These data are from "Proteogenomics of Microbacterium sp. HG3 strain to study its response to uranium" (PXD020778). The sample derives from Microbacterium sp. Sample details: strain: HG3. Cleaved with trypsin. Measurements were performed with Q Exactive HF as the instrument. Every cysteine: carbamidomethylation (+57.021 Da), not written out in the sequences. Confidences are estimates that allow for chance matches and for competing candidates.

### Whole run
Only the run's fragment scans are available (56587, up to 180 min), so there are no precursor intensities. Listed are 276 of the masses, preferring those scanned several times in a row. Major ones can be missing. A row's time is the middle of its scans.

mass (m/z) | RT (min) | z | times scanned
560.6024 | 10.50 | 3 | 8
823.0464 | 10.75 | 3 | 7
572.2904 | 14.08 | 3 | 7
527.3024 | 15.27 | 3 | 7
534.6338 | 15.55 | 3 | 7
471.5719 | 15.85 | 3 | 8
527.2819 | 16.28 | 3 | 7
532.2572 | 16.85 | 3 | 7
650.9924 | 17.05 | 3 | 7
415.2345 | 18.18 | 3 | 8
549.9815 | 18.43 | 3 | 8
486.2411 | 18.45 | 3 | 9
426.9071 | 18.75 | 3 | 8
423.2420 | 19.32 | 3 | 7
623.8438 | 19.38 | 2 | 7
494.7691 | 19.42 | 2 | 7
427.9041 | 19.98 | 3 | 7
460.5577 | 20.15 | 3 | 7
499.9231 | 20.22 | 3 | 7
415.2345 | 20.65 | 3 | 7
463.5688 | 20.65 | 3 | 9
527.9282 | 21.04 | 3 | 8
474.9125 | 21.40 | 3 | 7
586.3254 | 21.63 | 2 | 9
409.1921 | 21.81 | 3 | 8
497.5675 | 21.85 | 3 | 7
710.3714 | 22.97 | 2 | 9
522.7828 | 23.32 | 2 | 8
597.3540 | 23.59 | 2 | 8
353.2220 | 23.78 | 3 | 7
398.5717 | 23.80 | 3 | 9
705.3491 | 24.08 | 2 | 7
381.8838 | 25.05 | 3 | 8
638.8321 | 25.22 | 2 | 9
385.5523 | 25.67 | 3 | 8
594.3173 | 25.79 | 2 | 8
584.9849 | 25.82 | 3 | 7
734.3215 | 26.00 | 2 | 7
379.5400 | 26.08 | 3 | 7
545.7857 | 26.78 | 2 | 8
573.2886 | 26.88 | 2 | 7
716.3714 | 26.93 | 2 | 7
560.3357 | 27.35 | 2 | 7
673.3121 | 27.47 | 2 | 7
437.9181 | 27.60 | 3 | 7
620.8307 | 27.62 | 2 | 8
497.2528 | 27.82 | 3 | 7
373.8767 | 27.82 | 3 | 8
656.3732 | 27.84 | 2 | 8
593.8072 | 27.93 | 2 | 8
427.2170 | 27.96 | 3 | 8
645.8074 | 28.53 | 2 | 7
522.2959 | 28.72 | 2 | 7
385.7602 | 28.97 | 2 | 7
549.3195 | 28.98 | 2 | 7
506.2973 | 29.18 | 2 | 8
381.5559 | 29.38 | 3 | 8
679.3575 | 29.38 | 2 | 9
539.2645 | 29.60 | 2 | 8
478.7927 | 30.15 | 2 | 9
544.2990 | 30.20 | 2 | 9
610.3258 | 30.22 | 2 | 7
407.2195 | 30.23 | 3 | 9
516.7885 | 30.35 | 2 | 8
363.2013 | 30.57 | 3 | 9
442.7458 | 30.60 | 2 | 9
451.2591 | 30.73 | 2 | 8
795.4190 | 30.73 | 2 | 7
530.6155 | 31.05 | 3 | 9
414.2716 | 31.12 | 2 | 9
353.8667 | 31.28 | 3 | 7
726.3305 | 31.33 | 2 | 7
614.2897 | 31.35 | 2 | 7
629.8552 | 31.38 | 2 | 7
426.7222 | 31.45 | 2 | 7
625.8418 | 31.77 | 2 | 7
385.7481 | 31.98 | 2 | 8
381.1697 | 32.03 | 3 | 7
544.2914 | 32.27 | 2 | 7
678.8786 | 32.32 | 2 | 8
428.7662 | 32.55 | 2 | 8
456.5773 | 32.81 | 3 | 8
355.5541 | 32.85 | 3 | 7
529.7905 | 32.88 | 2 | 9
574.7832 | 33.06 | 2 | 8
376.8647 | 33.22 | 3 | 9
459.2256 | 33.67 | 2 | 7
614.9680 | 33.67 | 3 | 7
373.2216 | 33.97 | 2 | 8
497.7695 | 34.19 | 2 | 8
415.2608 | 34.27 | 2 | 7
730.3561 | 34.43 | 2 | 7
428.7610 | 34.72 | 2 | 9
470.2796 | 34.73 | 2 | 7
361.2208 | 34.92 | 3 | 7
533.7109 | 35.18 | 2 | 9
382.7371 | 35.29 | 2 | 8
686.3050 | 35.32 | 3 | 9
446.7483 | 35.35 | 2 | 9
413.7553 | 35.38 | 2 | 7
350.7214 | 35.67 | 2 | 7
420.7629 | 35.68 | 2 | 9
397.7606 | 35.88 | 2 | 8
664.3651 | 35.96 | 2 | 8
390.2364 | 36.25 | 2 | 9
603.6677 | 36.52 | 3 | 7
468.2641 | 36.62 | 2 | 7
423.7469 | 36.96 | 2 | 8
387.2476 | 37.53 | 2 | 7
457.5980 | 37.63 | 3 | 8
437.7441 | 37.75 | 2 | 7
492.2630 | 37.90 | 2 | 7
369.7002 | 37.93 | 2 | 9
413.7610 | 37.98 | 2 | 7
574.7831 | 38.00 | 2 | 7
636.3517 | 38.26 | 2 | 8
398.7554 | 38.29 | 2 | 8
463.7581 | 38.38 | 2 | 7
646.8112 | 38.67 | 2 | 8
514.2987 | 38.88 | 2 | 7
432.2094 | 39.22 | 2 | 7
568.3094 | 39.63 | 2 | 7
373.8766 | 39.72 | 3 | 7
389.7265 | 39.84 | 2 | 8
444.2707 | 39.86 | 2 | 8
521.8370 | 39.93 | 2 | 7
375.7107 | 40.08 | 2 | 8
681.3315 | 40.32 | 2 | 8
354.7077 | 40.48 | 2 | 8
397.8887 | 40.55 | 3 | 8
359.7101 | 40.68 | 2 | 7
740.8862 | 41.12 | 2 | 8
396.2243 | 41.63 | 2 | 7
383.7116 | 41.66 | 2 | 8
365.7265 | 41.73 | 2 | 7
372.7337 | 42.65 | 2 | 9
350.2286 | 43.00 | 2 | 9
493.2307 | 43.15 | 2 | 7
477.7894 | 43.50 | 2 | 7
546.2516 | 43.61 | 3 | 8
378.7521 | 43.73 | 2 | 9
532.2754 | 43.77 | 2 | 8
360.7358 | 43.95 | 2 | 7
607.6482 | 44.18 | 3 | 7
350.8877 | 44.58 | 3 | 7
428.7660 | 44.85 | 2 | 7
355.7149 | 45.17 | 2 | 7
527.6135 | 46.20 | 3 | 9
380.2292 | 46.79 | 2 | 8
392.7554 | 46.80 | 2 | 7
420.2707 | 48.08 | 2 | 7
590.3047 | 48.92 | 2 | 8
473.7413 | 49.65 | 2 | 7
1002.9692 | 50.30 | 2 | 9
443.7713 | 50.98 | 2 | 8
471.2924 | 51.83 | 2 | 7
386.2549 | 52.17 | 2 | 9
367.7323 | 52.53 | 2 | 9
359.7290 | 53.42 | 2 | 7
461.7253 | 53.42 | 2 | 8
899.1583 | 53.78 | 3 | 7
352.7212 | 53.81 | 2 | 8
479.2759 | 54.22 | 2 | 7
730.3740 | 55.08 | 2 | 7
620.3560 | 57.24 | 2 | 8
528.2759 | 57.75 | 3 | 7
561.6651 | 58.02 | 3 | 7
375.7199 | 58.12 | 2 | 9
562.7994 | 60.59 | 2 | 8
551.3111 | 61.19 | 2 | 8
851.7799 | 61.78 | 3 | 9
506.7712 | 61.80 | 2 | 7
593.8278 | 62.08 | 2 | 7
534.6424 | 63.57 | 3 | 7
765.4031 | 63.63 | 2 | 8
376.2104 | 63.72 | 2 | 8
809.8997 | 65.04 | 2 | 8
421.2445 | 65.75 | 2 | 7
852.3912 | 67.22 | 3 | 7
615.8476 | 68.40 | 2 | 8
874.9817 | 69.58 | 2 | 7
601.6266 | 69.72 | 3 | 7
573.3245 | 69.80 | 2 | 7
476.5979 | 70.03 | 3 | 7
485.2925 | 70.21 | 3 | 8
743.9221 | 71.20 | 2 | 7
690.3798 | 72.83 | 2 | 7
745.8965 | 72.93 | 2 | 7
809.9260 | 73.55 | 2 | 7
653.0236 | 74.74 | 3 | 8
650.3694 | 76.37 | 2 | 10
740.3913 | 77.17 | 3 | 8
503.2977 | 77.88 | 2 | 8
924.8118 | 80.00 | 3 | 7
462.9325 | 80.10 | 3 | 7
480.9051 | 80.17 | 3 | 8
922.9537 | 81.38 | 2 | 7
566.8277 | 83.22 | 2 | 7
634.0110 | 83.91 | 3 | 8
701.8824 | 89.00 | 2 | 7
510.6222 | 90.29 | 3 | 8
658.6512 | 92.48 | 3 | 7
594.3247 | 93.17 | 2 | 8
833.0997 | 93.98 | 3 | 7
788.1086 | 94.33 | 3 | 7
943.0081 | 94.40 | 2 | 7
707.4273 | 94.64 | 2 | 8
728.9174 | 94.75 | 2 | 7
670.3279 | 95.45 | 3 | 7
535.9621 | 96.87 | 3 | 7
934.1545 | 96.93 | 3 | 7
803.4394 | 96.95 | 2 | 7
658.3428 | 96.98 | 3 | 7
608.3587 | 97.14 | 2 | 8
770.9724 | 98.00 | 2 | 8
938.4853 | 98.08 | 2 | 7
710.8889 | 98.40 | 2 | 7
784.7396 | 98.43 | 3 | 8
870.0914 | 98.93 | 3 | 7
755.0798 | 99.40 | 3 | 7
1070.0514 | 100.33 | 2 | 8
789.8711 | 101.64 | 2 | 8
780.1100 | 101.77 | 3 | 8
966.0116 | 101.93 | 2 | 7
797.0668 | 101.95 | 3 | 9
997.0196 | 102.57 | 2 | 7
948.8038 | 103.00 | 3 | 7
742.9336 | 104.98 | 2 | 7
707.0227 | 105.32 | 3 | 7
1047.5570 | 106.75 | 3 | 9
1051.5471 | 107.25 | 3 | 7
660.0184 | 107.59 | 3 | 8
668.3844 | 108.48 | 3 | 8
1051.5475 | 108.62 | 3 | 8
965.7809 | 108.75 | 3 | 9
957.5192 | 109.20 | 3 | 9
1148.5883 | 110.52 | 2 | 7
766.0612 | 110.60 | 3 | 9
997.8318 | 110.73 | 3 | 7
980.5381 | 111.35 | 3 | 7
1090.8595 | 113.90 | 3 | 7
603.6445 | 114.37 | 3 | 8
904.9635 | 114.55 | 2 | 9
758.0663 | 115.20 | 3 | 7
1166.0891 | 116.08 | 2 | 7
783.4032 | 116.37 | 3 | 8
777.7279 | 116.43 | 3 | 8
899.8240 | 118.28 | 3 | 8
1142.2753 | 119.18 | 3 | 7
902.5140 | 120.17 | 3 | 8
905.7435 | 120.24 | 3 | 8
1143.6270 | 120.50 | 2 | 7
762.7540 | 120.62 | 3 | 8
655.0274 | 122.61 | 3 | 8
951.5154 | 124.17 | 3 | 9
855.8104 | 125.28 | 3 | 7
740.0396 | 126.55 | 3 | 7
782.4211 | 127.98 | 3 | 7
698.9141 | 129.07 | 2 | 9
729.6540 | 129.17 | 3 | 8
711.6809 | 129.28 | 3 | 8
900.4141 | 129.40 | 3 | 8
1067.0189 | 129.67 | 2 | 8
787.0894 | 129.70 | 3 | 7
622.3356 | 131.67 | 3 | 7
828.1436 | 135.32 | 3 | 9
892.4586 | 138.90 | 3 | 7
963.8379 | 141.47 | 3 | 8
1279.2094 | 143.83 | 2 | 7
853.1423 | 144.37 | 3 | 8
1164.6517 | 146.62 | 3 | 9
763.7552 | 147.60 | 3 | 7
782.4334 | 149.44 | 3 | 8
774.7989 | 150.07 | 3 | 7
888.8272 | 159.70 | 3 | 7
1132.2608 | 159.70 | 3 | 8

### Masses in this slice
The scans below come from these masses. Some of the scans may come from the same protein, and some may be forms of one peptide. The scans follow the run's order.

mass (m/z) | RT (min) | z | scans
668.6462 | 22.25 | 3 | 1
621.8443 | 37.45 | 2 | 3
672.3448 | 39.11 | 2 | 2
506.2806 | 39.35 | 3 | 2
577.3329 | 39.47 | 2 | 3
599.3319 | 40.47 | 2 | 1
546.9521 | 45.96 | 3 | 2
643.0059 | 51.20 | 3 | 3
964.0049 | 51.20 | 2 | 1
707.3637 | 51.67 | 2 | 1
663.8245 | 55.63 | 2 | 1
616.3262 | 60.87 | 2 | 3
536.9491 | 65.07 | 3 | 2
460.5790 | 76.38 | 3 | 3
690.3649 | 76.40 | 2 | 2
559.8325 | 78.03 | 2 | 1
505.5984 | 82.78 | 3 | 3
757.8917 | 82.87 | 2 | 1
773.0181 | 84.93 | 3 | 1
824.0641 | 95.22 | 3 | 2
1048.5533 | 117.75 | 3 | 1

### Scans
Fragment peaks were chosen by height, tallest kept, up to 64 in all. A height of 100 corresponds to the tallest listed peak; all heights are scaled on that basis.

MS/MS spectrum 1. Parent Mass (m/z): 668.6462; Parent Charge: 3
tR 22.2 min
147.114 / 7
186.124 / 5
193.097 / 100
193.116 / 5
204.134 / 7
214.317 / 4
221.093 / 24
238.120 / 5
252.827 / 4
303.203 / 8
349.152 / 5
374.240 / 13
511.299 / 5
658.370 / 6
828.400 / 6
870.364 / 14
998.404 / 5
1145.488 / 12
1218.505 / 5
Possible identities:
- GYQPARDDEADQFHAVGK: 99%
Source protein: 1-deoxy-D-xylulose-5-phosphate synthase (dxs, A0AAD3X5I3, Microbacterium maritypicum)
What each peak is: 147.114 [y1]; 186.124 [y2-18]; 193.097 [a2]; 204.134 [y2]; 221.093 [b2]; 303.203 [y3]; 349.152 [b3]; 374.240 [y4]; 511.299 [y5]; 658.370 [y6]; 828.400 [y15^2+]; 1218.505 [b11]

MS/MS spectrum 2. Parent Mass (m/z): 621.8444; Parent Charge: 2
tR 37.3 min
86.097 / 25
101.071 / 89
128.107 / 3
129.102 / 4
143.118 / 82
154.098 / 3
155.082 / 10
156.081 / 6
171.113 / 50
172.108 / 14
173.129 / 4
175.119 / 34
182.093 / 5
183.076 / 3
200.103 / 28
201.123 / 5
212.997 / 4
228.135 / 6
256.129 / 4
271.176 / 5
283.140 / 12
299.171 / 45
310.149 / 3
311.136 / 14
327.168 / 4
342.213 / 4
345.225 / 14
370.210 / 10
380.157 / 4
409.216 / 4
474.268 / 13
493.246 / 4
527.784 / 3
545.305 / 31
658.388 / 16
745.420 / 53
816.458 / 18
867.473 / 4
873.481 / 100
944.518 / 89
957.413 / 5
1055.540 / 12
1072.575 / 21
Possible identities:
- AVQAGASLAEAVR: 99%
What each peak is: 86.097 [imm L/I]; 101.071 [imm Q]; 143.118 [a2]; 171.113 [b2]; 172.108 [int. QA-28]; 173.129 [int. SL-28]; 175.119 [y1]; 200.103 [int. QA]; 201.123 [int. SL]; 228.135 [int. VQ]; 271.176 [a3]; 299.171 [b3]; 342.213 [a4]; 345.225 [y3]; 370.210 [b4]; 409.216 [b5-18]; 474.268 [y4]; 527.784 [y11-18^2+]; 545.305 [y5]; 658.388 [y6]; 745.420 [y7]; 816.458 [y8]; 873.481 [y9]; 944.518 [y10]; 1055.540 [y11-17]; 1072.575 [y11]

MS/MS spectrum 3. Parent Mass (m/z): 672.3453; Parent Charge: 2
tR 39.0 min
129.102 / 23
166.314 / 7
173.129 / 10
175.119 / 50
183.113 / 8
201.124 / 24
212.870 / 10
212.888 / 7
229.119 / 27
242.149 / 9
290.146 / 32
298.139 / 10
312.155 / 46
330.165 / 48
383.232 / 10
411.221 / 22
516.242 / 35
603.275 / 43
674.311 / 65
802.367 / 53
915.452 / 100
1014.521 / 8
Possible identities:
- LDTVLQASPEDR: 99%
Source protein: Chromosome segregation protein SMC (smc, A0ACD4B1L5, Microbacterium maritypicum)
What each peak is: 175.119 [y1]; 201.124 [a2]; 229.119 [b2]; 242.149 [int. LQ]; 290.146 [y2]; 312.155 [b3-18]; 330.165 [b3]; 411.221 [b4-18]; 516.242 [y4]; 603.275 [y5]; 674.311 [y6]; 802.367 [y7]; 915.452 [y8]; 1014.521 [y9]

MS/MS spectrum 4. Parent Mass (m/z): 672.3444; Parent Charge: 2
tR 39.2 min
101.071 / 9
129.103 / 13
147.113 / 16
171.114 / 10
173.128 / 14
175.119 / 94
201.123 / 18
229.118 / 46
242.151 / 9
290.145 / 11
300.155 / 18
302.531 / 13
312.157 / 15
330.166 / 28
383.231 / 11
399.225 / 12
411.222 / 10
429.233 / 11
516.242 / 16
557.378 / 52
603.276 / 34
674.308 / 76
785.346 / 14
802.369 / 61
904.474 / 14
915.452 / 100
The same precursor as scan 3 and at about the same time. Recurring here: scan 3's b3, y1, y2, y4, y5, y6, y7 and y8.
Possible identities:
- LDTVLQASPEDR: 99%
Source protein: Chromosome segregation protein SMC (smc, A0ACD4B1L5, Microbacterium maritypicum)
What each peak is: 101.071 [imm Q]; 175.119 [y1]; 201.123 [a2]; 229.118 [b2]; 242.151 [int. LQ]; 290.145 [y2]; 312.157 [b3-18]; 330.166 [b3]; 411.222 [b4-18]; 429.233 [b4]; 516.242 [y4]; 603.276 [y5]; 674.308 [y6]; 785.346 [y7-17]; 802.369 [y7]; 915.452 [y8]

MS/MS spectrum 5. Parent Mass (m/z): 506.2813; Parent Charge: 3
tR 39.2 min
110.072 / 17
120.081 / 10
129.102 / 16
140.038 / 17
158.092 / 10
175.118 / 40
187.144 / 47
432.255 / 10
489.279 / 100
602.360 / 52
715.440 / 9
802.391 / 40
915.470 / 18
Possible identities:
- LRAQM(ox)EGLLGSGLR: 90%
Source protein: N-acetyltransferase domain-containing protein (MLI01_30640, A0A4Y4BBH0, Microbacterium maritypicum)
What each peak is: 158.092 [y1-17]; 175.118 [y1]; 432.255 [y4]; 489.279 [y5]; 602.360 [y6]; 715.440 [y7]; 802.391 [b7]; 915.470 [b8]

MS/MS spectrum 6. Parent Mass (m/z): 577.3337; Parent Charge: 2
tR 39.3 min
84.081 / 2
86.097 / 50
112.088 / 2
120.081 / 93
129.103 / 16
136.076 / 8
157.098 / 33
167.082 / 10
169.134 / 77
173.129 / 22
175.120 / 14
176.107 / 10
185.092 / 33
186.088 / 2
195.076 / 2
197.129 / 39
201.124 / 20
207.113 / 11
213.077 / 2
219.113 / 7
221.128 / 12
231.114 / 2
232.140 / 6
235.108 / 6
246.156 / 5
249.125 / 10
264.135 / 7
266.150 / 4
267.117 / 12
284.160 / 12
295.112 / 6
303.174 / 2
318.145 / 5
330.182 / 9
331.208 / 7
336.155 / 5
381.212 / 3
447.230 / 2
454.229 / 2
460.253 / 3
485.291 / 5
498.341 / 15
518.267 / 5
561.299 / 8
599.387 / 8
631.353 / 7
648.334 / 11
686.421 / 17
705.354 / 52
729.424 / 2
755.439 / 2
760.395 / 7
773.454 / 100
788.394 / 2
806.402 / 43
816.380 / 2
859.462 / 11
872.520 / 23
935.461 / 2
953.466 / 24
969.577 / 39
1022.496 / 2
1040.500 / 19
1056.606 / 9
Possible identities:
- PSPVSSTPILR: 99%
Source protein: Uncharacterized protein (NMQ05_10755, A0ACD4B292, Microbacterium maritypicum)
What each peak is: 86.097 [imm L/I]; 112.088 [imm R-17]; 157.098 [a2]; 167.082 [b2-18]; 175.120 [y1]; 185.092 [b2]; 264.135 [b3-18]; 266.150 [int. SPV-18]; 284.160 [int. SPV]; 381.212 [b4]; 485.291 [y9^2+]; 498.341 [y4]; 599.387 [y5]; 686.421 [y6]; 755.439 [y7-18]; 773.454 [y7]; 872.520 [y8]; 969.577 [y9]; 1056.606 [y10]

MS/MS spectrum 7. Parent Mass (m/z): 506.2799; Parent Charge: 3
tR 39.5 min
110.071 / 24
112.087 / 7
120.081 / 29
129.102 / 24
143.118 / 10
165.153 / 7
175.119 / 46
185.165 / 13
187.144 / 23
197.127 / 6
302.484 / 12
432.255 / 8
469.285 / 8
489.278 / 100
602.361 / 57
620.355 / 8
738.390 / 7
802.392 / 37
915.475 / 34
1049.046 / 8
Same precursor as scan 5 and at about the same time. Recurring here: scan 5's b7, b8, y1, y4, y5 and y6.
Possible identities:
- LRAQM(ox)EGLLGSGLR: 90%
Source protein: N-acetyltransferase domain-containing protein (MLI01_30640, A0A4Y4BBH0, Microbacterium maritypicum)
What each peak is: 112.087 [imm R-17]; 175.119 [y1]; 432.255 [y4]; 469.285 [b4]; 489.278 [y5]; 602.361 [y6]; 738.390 [b7-64]; 802.392 [b7]; 915.475 [b8]

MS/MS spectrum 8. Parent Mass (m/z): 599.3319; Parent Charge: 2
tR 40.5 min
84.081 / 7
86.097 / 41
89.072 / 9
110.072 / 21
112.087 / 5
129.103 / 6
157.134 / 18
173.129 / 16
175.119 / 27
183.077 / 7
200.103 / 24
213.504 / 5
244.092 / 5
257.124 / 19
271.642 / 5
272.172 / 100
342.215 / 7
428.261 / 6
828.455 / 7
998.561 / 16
Possible identities:
- AQGIGATVIDPR: 90%
Source protein: 1-deoxy-D-xylulose-5-phosphate synthase (dxs, A0AAD3X5I3, Microbacterium maritypicum)
What each peak is: 86.097 [imm L/I]; 112.087 [imm R-17]; 175.119 [y1]; 183.077 [b2-17]; 200.103 [b2]; 257.124 [b3]; 272.172 [y2]; 828.455 [y8]; 998.561 [y10]

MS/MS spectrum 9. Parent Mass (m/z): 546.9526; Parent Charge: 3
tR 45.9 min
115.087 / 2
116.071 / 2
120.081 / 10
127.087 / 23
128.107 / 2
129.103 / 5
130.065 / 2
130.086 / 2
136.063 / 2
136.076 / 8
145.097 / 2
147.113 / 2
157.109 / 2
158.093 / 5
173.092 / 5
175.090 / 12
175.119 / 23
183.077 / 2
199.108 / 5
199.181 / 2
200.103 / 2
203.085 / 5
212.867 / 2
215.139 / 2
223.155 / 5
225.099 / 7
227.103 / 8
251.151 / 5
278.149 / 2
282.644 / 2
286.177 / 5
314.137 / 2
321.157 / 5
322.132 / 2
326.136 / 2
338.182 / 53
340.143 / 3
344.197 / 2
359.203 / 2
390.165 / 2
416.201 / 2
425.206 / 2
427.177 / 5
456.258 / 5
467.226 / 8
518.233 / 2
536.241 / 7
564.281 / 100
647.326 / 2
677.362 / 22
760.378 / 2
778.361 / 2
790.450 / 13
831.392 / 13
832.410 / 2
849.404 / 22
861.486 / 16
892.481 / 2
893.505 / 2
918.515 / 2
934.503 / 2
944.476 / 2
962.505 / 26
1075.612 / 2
Possible identities:
- AMHSHITALLPEYR: 99%
Source protein: N-acetyltransferase domain-containing protein (MLI01_30640, A0A4Y4BBH0, Microbacterium maritypicum)
What each peak is: 136.076 [imm Y]; 145.097 [int. TA-28]; 157.109 [y1-18]; 158.093 [y1-17]; 173.092 [int. TA]; 175.090 [a2]; 175.119 [y1]; 199.108 [int. PE-28]; 203.085 [b2]; 215.139 [int. IT]; 223.155 [int. HI-28]; 225.099 [int. HS]; 227.103 [int. PE]; 251.151 [int. HI]; 282.644 [y4^2+]; 286.177 [int. ITA]; 321.157 [y2-17]; 322.132 [b3-18]; 338.182 [y2]; 340.143 [b3]; 390.165 [int. PEY]; 416.201 [b8-18^2+]; 425.206 [b8^2+]; 427.177 [b4]; 467.226 [y3]; 564.281 [y4]; 677.362 [y5]; 778.361 [b7]; 790.450 [y6]; 831.392 [b8-18]; 849.404 [b8]; 861.486 [y7]; 944.476 [b9-18]; 1075.612 [y9]

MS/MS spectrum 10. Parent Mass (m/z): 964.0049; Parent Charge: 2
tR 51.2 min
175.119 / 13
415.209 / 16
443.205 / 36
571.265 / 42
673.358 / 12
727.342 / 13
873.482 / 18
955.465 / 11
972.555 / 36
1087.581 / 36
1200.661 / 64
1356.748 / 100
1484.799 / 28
Possible identities:
- FTGHQGVLDVTVSNPSIR: 90%
What each peak is: 175.119 [y1]; 415.209 [a4]; 443.205 [b4]; 571.265 [b5]; 673.358 [y6]; 727.342 [b7]; 873.482 [y8]; 955.465 [b9]; 972.555 [y9]; 1087.581 [y10]; 1200.661 [y11]; 1356.748 [y13]; 1484.799 [y14]

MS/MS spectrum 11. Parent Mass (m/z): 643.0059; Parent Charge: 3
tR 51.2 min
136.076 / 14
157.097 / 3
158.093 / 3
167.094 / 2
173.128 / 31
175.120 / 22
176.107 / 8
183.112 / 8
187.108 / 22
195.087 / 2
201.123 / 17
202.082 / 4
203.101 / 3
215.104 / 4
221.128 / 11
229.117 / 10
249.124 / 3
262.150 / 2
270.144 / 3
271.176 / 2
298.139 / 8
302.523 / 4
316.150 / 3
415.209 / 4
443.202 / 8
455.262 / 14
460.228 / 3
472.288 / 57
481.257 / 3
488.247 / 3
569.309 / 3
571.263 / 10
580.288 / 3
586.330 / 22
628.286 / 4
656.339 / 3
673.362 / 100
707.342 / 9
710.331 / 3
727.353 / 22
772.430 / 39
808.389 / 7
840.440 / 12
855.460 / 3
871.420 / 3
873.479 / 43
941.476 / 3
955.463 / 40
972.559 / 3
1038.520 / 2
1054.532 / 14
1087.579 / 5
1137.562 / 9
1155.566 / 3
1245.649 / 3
Same neutral mass as scan 10, at another charge and at about the same time. Shared peaks include that scan's b4, b5, b7, b9, y1, y6, y8 and y10.
Possible identities:
- FTGHQGVLDVTVSNPSIR: 99%
What each peak is: 157.097 [int. GV]; 158.093 [y1-17]; 167.094 [int. GH-28]; 173.128 [int. VT-28]; 175.120 [y1]; 183.112 [int. VT-18]; 187.108 [int. VS]; 195.087 [int. GH]; 201.123 [int. VT]; 202.082 [int. SN]; 215.104 [int. DV]; 221.128 [a2]; 229.117 [int. LD]; 249.124 [b2]; 271.176 [y2-17]; 298.139 [int. DVT-18]; 316.150 [int. DVT]; 415.209 [a4]; 443.202 [b4]; 455.262 [y4-17]; 472.288 [y4]; 569.309 [y5-17]; 571.263 [b5]; 586.330 [y5]; 628.286 [b6]; 656.339 [y6-17]; 673.362 [y6]; 710.331 [b7-17]; 727.353 [b7]; 772.430 [y7]; 840.440 [b8]; 873.479 [y8]; 955.463 [b9]; 1054.532 [b10]; 1087.579 [y10]; 1137.562 [b11-18]

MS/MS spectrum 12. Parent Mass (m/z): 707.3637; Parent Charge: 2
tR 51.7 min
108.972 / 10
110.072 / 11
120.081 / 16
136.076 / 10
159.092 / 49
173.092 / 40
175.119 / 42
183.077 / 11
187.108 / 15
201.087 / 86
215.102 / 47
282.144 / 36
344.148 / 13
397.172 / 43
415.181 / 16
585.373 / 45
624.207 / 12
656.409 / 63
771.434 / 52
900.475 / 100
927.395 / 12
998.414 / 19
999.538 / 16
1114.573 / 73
Possible identities:
- EAVDVEDAPTVIR: 99%
Source protein: 1-deoxy-D-xylulose-5-phosphate synthase (dxs, A0AAD3X5I3, Microbacterium maritypicum)
What each peak is: 173.092 [a2]; 175.119 [y1]; 183.077 [b2-18]; 187.108 [int. VD-28]; 201.087 [b2]; 215.102 [int. VD]; 282.144 [b3-18]; 397.172 [b4-18]; 415.181 [b4]; 585.373 [y5]; 656.409 [y6]; 771.434 [y7]; 900.475 [y8]; 999.538 [y9]; 1114.573 [y10]

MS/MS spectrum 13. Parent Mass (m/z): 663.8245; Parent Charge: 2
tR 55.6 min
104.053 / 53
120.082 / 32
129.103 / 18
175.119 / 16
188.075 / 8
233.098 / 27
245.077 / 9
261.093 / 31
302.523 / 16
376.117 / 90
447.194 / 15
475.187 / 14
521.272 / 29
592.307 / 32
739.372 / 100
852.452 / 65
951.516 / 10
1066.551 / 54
Possible identities:
- MEDVIFAGTSTR: 99%
Source protein: Chromosome segregation protein SMC (smc, A0ACD4B1L5, Microbacterium maritypicum)
What each peak is: 104.053 [imm M]; 120.082 [imm F]; 175.119 [y1]; 233.098 [a2]; 245.077 [int. ED]; 261.093 [b2]; 376.117 [b3]; 447.194 [a4]; 475.187 [b4]; 521.272 [y5]; 592.307 [y6]; 739.372 [y7]; 852.452 [y8]; 951.516 [y9]; 1066.551 [y10]

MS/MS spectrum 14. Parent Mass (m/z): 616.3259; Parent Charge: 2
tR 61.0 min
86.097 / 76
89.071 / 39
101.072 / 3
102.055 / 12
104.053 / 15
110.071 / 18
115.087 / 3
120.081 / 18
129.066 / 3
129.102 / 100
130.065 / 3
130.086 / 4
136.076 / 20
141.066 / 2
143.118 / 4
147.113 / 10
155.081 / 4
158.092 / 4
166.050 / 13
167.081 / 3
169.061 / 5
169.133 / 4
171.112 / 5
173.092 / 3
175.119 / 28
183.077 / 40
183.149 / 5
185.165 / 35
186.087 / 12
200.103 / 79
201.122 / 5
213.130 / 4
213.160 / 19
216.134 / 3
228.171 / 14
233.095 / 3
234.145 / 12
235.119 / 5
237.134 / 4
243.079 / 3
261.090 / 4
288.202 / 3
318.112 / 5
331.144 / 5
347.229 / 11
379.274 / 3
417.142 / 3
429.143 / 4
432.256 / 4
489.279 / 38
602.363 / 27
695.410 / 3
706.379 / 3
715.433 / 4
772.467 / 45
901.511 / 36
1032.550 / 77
Compared with scan 7, this peptide measures about 285.18 Da lighter. Shared peaks include that scan's y1, y4, y5 and y6.
Possible identities:
- AQMEGLLGSGLR: 99%
Source protein: N-acetyltransferase domain-containing protein (MLI01_30640, A0A4Y4BBH0, Microbacterium maritypicum)
What each peak is: 86.097 [imm L/I]; 101.072 [imm Q]; 102.055 [imm E]; 104.053 [imm M]; 143.118 [int. GL-28]; 158.092 [y1-17]; 171.112 [int. GL]; 175.119 [y1]; 183.077 [b2-17]; 200.103 [b2]; 233.095 [int. ME-28]; 243.079 [int. ME-18]; 261.090 [int. ME]; 288.202 [y2]; 318.112 [int. MEG]; 331.144 [b3]; 432.256 [y4]; 489.279 [y5]; 602.363 [y6]; 772.467 [y8]; 901.511 [y9]; 1032.550 [y10]

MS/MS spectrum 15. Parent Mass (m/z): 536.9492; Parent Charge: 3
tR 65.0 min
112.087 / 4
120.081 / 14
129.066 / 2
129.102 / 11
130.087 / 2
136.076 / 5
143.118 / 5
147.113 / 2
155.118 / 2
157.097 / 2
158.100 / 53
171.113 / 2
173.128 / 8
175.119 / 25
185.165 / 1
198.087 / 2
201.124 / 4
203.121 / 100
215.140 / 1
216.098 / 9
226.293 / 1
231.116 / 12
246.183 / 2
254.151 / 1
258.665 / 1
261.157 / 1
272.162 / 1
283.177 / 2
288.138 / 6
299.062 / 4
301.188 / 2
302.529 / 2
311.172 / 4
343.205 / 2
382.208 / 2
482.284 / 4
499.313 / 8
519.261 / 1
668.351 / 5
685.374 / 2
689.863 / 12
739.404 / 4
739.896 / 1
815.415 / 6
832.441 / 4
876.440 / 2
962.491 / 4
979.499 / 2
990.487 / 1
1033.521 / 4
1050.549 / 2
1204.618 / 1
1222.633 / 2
Possible identities:
- MVGASIAFFGEPARR: 99%
Source protein: N-acetyltransferase domain-containing protein (MLI01_30640, A0A4Y4BBH0, Microbacterium maritypicum)
What each peak is: 112.087 [imm R-17]; 120.081 [imm F]; 129.066 [int. GA]; 129.102 [int. VG-28]; 157.097 [int. VG]; 173.128 [int. SI-28]; 175.119 [y1]; 198.087 [int. GAS-18]; 201.124 [int. SI]; 203.121 [a2]; 216.098 [int. GAS]; 231.116 [b2]; 254.151 [int. ASI-18]; 272.162 [int. ASI]; 288.138 [b3]; 482.284 [y4-17]; 499.313 [y4]; 668.351 [y6-17]; 685.374 [y6]; 689.863 [y13^2+]; 739.404 [y14^2+]; 815.415 [y7-17]; 832.441 [y7]; 962.491 [y8-17]; 979.499 [y8]; 1033.521 [y9-17]; 1050.549 [y9]

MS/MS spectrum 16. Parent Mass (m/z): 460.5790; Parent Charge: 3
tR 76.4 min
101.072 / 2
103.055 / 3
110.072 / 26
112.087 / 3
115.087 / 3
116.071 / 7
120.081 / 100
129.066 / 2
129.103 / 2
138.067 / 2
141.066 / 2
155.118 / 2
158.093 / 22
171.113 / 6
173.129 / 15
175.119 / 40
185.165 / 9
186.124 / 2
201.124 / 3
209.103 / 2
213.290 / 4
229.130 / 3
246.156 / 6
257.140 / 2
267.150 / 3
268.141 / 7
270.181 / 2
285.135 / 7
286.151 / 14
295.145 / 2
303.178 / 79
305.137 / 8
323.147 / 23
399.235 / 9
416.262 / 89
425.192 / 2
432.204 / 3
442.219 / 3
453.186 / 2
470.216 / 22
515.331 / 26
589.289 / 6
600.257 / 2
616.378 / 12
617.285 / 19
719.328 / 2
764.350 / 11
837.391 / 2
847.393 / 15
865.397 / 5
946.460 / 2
Possible identities:
- NAHFFFTVLGAR: 99%
Source protein: N-acetyltransferase domain-containing protein (MLI01_30640, A0A4Y4BBH0, Microbacterium maritypicum)
What each peak is: 101.072 [int. GA-28]; 110.072 [imm H]; 112.087 [imm R-17]; 120.081 [imm F]; 129.066 [int. GA]; 158.093 [a2]; 171.113 [int. LG]; 173.129 [int. TV-28]; 175.119 [y1]; 201.124 [int. TV]; 209.103 [int. AH]; 229.130 [y2-17]; 246.156 [y2]; 257.140 [int. HF-28]; 267.150 [int. FF-28]; 270.181 [int. VLG]; 285.135 [int. HF]; 286.151 [y3-17]; 295.145 [int. FF]; 303.178 [y3]; 305.137 [b3-18]; 323.147 [b3]; 399.235 [y4-17]; 416.262 [y4]; 432.204 [int. HFF]; 442.219 [a4]; 453.186 [b4-17]; 470.216 [b4]; 515.331 [y5]; 589.289 [a5]; 600.257 [b5-17]; 616.378 [y6]; 617.285 [b5]; 764.350 [b6]; 847.393 [b7-18]; 865.397 [b7]; 946.460 [b8-18]

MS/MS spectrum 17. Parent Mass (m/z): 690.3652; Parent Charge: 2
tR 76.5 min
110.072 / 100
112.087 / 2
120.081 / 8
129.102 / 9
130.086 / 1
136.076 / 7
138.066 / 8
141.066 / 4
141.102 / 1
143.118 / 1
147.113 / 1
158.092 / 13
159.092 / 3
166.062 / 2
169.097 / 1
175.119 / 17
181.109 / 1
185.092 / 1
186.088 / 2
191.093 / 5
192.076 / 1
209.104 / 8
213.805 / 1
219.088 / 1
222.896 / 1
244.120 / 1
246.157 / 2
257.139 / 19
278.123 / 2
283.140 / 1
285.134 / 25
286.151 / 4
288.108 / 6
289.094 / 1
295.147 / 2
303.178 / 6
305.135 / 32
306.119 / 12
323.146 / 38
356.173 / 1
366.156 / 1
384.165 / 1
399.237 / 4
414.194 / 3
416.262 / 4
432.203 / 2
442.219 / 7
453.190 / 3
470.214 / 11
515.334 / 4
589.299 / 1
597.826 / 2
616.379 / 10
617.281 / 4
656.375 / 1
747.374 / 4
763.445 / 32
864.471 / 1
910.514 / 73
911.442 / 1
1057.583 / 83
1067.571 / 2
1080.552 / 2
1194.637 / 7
Same neutral mass as scan 16, in a different charge state and at about the same time. Shared peaks include scan 16's b4, b5, y1, y2, y3, y4, y5 and y6.
Possible identities:
- NAHFFFTVLGAR: 99%
Source protein: N-acetyltransferase domain-containing protein (MLI01_30640, A0A4Y4BBH0, Microbacterium maritypicum)
What each peak is: 110.072 [imm H]; 112.087 [imm R-17]; 120.081 [imm F]; 158.092 [a2]; 175.119 [y1]; 181.109 [int. AH-28]; 186.088 [b2]; 209.104 [int. AH]; 246.157 [y2]; 257.139 [int. HF-28]; 285.134 [int. HF]; 286.151 [y3-17]; 295.147 [a3]; 303.178 [y3]; 305.135 [b3-18]; 306.119 [b3-17]; 323.146 [b3]; 356.173 [int. AHF]; 399.237 [y4-17]; 416.262 [y4]; 432.203 [int. HFF]; 442.219 [a4]; 453.190 [b4-17]; 470.214 [b4]; 515.334 [y5]; 597.826 [y10^2+]; 616.379 [y6]; 617.281 [b5]; 763.445 [y7]; 910.514 [y8]; 1057.583 [y9]; 1194.637 [y10]

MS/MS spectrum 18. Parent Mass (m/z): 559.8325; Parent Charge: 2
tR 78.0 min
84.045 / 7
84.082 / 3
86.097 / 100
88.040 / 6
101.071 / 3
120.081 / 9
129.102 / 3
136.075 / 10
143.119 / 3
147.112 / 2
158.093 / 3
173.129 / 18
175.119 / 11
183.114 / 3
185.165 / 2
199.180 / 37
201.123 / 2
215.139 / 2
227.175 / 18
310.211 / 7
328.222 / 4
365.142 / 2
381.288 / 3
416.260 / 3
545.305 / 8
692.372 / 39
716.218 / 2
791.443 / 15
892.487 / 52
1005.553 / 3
Possible identities:
- LLTVFEQLR: 99%
Source protein: Chromosome segregation protein SMC (smc, A0ACD4B1L5, Microbacterium maritypicum)
What each peak is: 84.045 [imm E-18]; 86.097 [imm L/I]; 101.071 [imm Q]; 120.081 [imm F]; 158.093 [y1-17]; 173.129 [int. TV-28]; 175.119 [y1]; 183.114 [int. TV-18]; 199.180 [a2]; 201.123 [int. TV]; 215.139 [int. LT]; 227.175 [b2]; 310.211 [b3-18]; 328.222 [b3]; 416.260 [y3]; 545.305 [y4]; 692.372 [y5]; 791.443 [y6]; 892.487 [y7]

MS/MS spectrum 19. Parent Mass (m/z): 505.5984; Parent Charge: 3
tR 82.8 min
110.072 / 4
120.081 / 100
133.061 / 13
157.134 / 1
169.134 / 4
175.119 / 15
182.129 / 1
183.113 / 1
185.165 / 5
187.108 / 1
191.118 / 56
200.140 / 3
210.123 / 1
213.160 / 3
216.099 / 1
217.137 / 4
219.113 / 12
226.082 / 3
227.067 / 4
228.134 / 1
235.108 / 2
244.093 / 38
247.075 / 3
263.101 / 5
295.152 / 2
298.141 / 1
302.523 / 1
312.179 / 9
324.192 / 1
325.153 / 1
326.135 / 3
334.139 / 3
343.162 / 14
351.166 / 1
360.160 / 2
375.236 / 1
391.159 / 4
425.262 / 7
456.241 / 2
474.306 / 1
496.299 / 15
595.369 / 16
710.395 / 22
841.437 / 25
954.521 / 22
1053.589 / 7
Possible identities:
- AFDQVLMDVALHR: 99%
Source protein: 1-deoxy-D-xylulose-5-phosphate synthase (dxs, A0AAD3X5I3, Microbacterium maritypicum)
What each peak is: 110.072 [imm H]; 120.081 [imm F]; 175.119 [y1]; 185.165 [int. VL-28]; 191.118 [a2]; 200.140 [int. QV-28]; 213.160 [int. VL]; 216.099 [int. DQ-28]; 219.113 [b2]; 228.134 [int. QV]; 235.108 [int. FD-28]; 244.093 [int. DQ]; 247.075 [int. MD]; 263.101 [int. FD]; 295.152 [y2-17]; 312.179 [y2]; 334.139 [b3]; 343.162 [int. DQV]; 360.160 [int. LMD]; 391.159 [int. FDQ]; 425.262 [y3]; 496.299 [y4]; 595.369 [y5]; 710.395 [y6]; 841.437 [y7]; 954.521 [y8]; 1053.589 [y9]

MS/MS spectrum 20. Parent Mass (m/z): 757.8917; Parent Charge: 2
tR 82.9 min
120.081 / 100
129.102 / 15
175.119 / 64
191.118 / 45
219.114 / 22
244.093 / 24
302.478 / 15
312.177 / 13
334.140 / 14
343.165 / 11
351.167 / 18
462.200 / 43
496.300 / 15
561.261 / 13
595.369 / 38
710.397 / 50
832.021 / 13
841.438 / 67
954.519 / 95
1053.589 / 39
Same neutral mass as scan 19, in a different charge state and at about the same time. Shared peaks include scan 19's y1, y2, y4, y5, y6, y7, y8 and y9.
Possible identities:
- AFDQVLMDVALHR: 99%
Source protein: 1-deoxy-D-xylulose-5-phosphate synthase (dxs, A0AAD3X5I3, Microbacterium maritypicum)
What each peak is: 120.081 [imm F]; 175.119 [y1]; 191.118 [a2]; 219.114 [b2]; 244.093 [int. DQ]; 312.177 [y2]; 334.140 [b3]; 343.165 [int. DQV]; 462.200 [b4]; 496.300 [y4]; 561.261 [b5]; 595.369 [y5]; 710.397 [y6]; 841.438 [y7]; 954.519 [y8]; 1053.589 [y9]

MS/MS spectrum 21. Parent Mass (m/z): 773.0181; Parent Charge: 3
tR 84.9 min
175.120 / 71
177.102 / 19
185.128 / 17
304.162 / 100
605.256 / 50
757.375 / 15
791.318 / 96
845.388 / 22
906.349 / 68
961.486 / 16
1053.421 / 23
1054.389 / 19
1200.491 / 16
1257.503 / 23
Possible identities:
- ALQQSGNYVVGFFDGEGEDER: 75%
- ALQQSGNYVVGFFDGEGDEER: 10%
More than one peptide fits the precursor and some of the fragments.
What each peak is (top candidate): 175.120 [y1]; 185.128 [b2]; 304.162 [y2]; 605.256 [y5]; 791.318 [y7]; 845.388 [b8-17]; 906.349 [y8]; 961.486 [b9]; 1053.421 [y9]; 1200.491 [y10]; 1257.503 [y11]

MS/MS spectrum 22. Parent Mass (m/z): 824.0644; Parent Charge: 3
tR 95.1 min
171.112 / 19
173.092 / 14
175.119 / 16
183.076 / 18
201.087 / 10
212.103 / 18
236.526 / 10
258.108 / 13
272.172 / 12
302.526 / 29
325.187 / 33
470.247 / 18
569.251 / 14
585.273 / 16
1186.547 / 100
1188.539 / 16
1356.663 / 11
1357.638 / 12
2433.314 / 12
Possible identities:
- EAGIDTAVDELGLPDEFIDHASR: 90%
Source protein: 1-deoxy-D-xylulose-5-phosphate synthase (dxs, A0AAD3X5I3, Microbacterium maritypicum)
What each peak is: 171.112 [int. GI]; 173.092 [a2]; 175.119 [y1]; 183.076 [b2-18]; 201.087 [b2]; 258.108 [b3]; 470.247 [y4]; 569.251 [b6-18]; 585.273 [y5]; 1186.547 [y10]; 1356.663 [y12]

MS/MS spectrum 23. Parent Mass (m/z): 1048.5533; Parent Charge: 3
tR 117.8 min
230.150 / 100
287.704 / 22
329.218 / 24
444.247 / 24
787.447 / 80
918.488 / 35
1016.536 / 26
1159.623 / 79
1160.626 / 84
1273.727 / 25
Possible identities:
- TKVDIDSAALQAHVEYQLGALMGLASAVGGR with an M+2 precursor: 60%
What each peak is: 230.150 [b2]; 329.218 [b3]; 444.247 [b4]; 787.447 [y9]; 918.488 [y10]; 1159.623 [y13]; 1160.626 [y13 isotope]

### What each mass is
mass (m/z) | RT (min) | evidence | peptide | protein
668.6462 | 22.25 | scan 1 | GYQPARDDEADQFHAVGK | dxs
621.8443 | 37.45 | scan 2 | AVQAGASLAEAVR | -
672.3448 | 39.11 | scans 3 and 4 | LDTVLQASPEDR | smc
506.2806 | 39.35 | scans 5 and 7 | LRAQM(ox)EGLLGSGLR | N-acetyltransferase domain-containing protein (A0A4Y4BBH0)
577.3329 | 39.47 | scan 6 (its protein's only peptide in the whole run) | PSPVSSTPILR | Uncharacterized protein (A0ACD4B292) (rests on one peptide)
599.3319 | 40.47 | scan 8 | AQGIGATVIDPR | dxs
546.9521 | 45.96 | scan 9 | AMHSHITALLPEYR | N-acetyltransferase domain-containing protein (A0A4Y4BBH0)
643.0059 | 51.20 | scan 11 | FTGHQGVLDVTVSNPSIR | -
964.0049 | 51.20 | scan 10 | FTGHQGVLDVTVSNPSIR | -
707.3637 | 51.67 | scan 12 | EAVDVEDAPTVIR | dxs
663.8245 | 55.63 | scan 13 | MEDVIFAGTSTR | smc
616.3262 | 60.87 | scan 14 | AQMEGLLGSGLR | N-acetyltransferase domain-containing protein (A0A4Y4BBH0)
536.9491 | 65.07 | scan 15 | MVGASIAFFGEPARR | N-acetyltransferase domain-containing protein (A0A4Y4BBH0)
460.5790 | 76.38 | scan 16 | NAHFFFTVLGAR | N-acetyltransferase domain-containing protein (A0A4Y4BBH0)
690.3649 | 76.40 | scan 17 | NAHFFFTVLGAR | N-acetyltransferase domain-containing protein (A0A4Y4BBH0)
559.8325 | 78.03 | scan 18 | LLTVFEQLR | smc
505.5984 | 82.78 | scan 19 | AFDQVLMDVALHR | dxs
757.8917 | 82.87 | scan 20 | AFDQVLMDVALHR | dxs
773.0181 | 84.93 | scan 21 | ALQQSGNYVVGFFDGEGEDER (uncertain) | -
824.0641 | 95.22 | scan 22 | EAGIDTAVDELGLPDEFIDHASR | dxs
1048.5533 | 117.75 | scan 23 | TKVDIDSAALQAHVEYQLGALMGLASAVGGR with an M+2 precursor (uncertain) | -

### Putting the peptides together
- Scans 1, 8, 12, 19, 20 and 22: 5 peptides of 1-deoxy-D-xylulose-5-phosphate synthase (dxs, A0AAD3X5I3, Microbacterium maritypicum). These scans cover residues 286-303, 397-409, 461-473, 525-536 and 577-599 of its 646 residues.
- Scans 3, 4, 13 and 18: 3 peptides of Chromosome segregation protein SMC (smc, A0ACD4B1L5, Microbacterium maritypicum). These scans cover residues 61-72, 146-157 and 1127-1135 of its 1182 residues.
- Scans 5, 7, 9, 14, 15, 16 and 17: 5 peptides of N-acetyltransferase domain-containing protein (MLI01_30640, A0A4Y4BBH0, Microbacterium maritypicum). These scans cover residues 76-104, 139-150 and 220-233 of its 247 residues.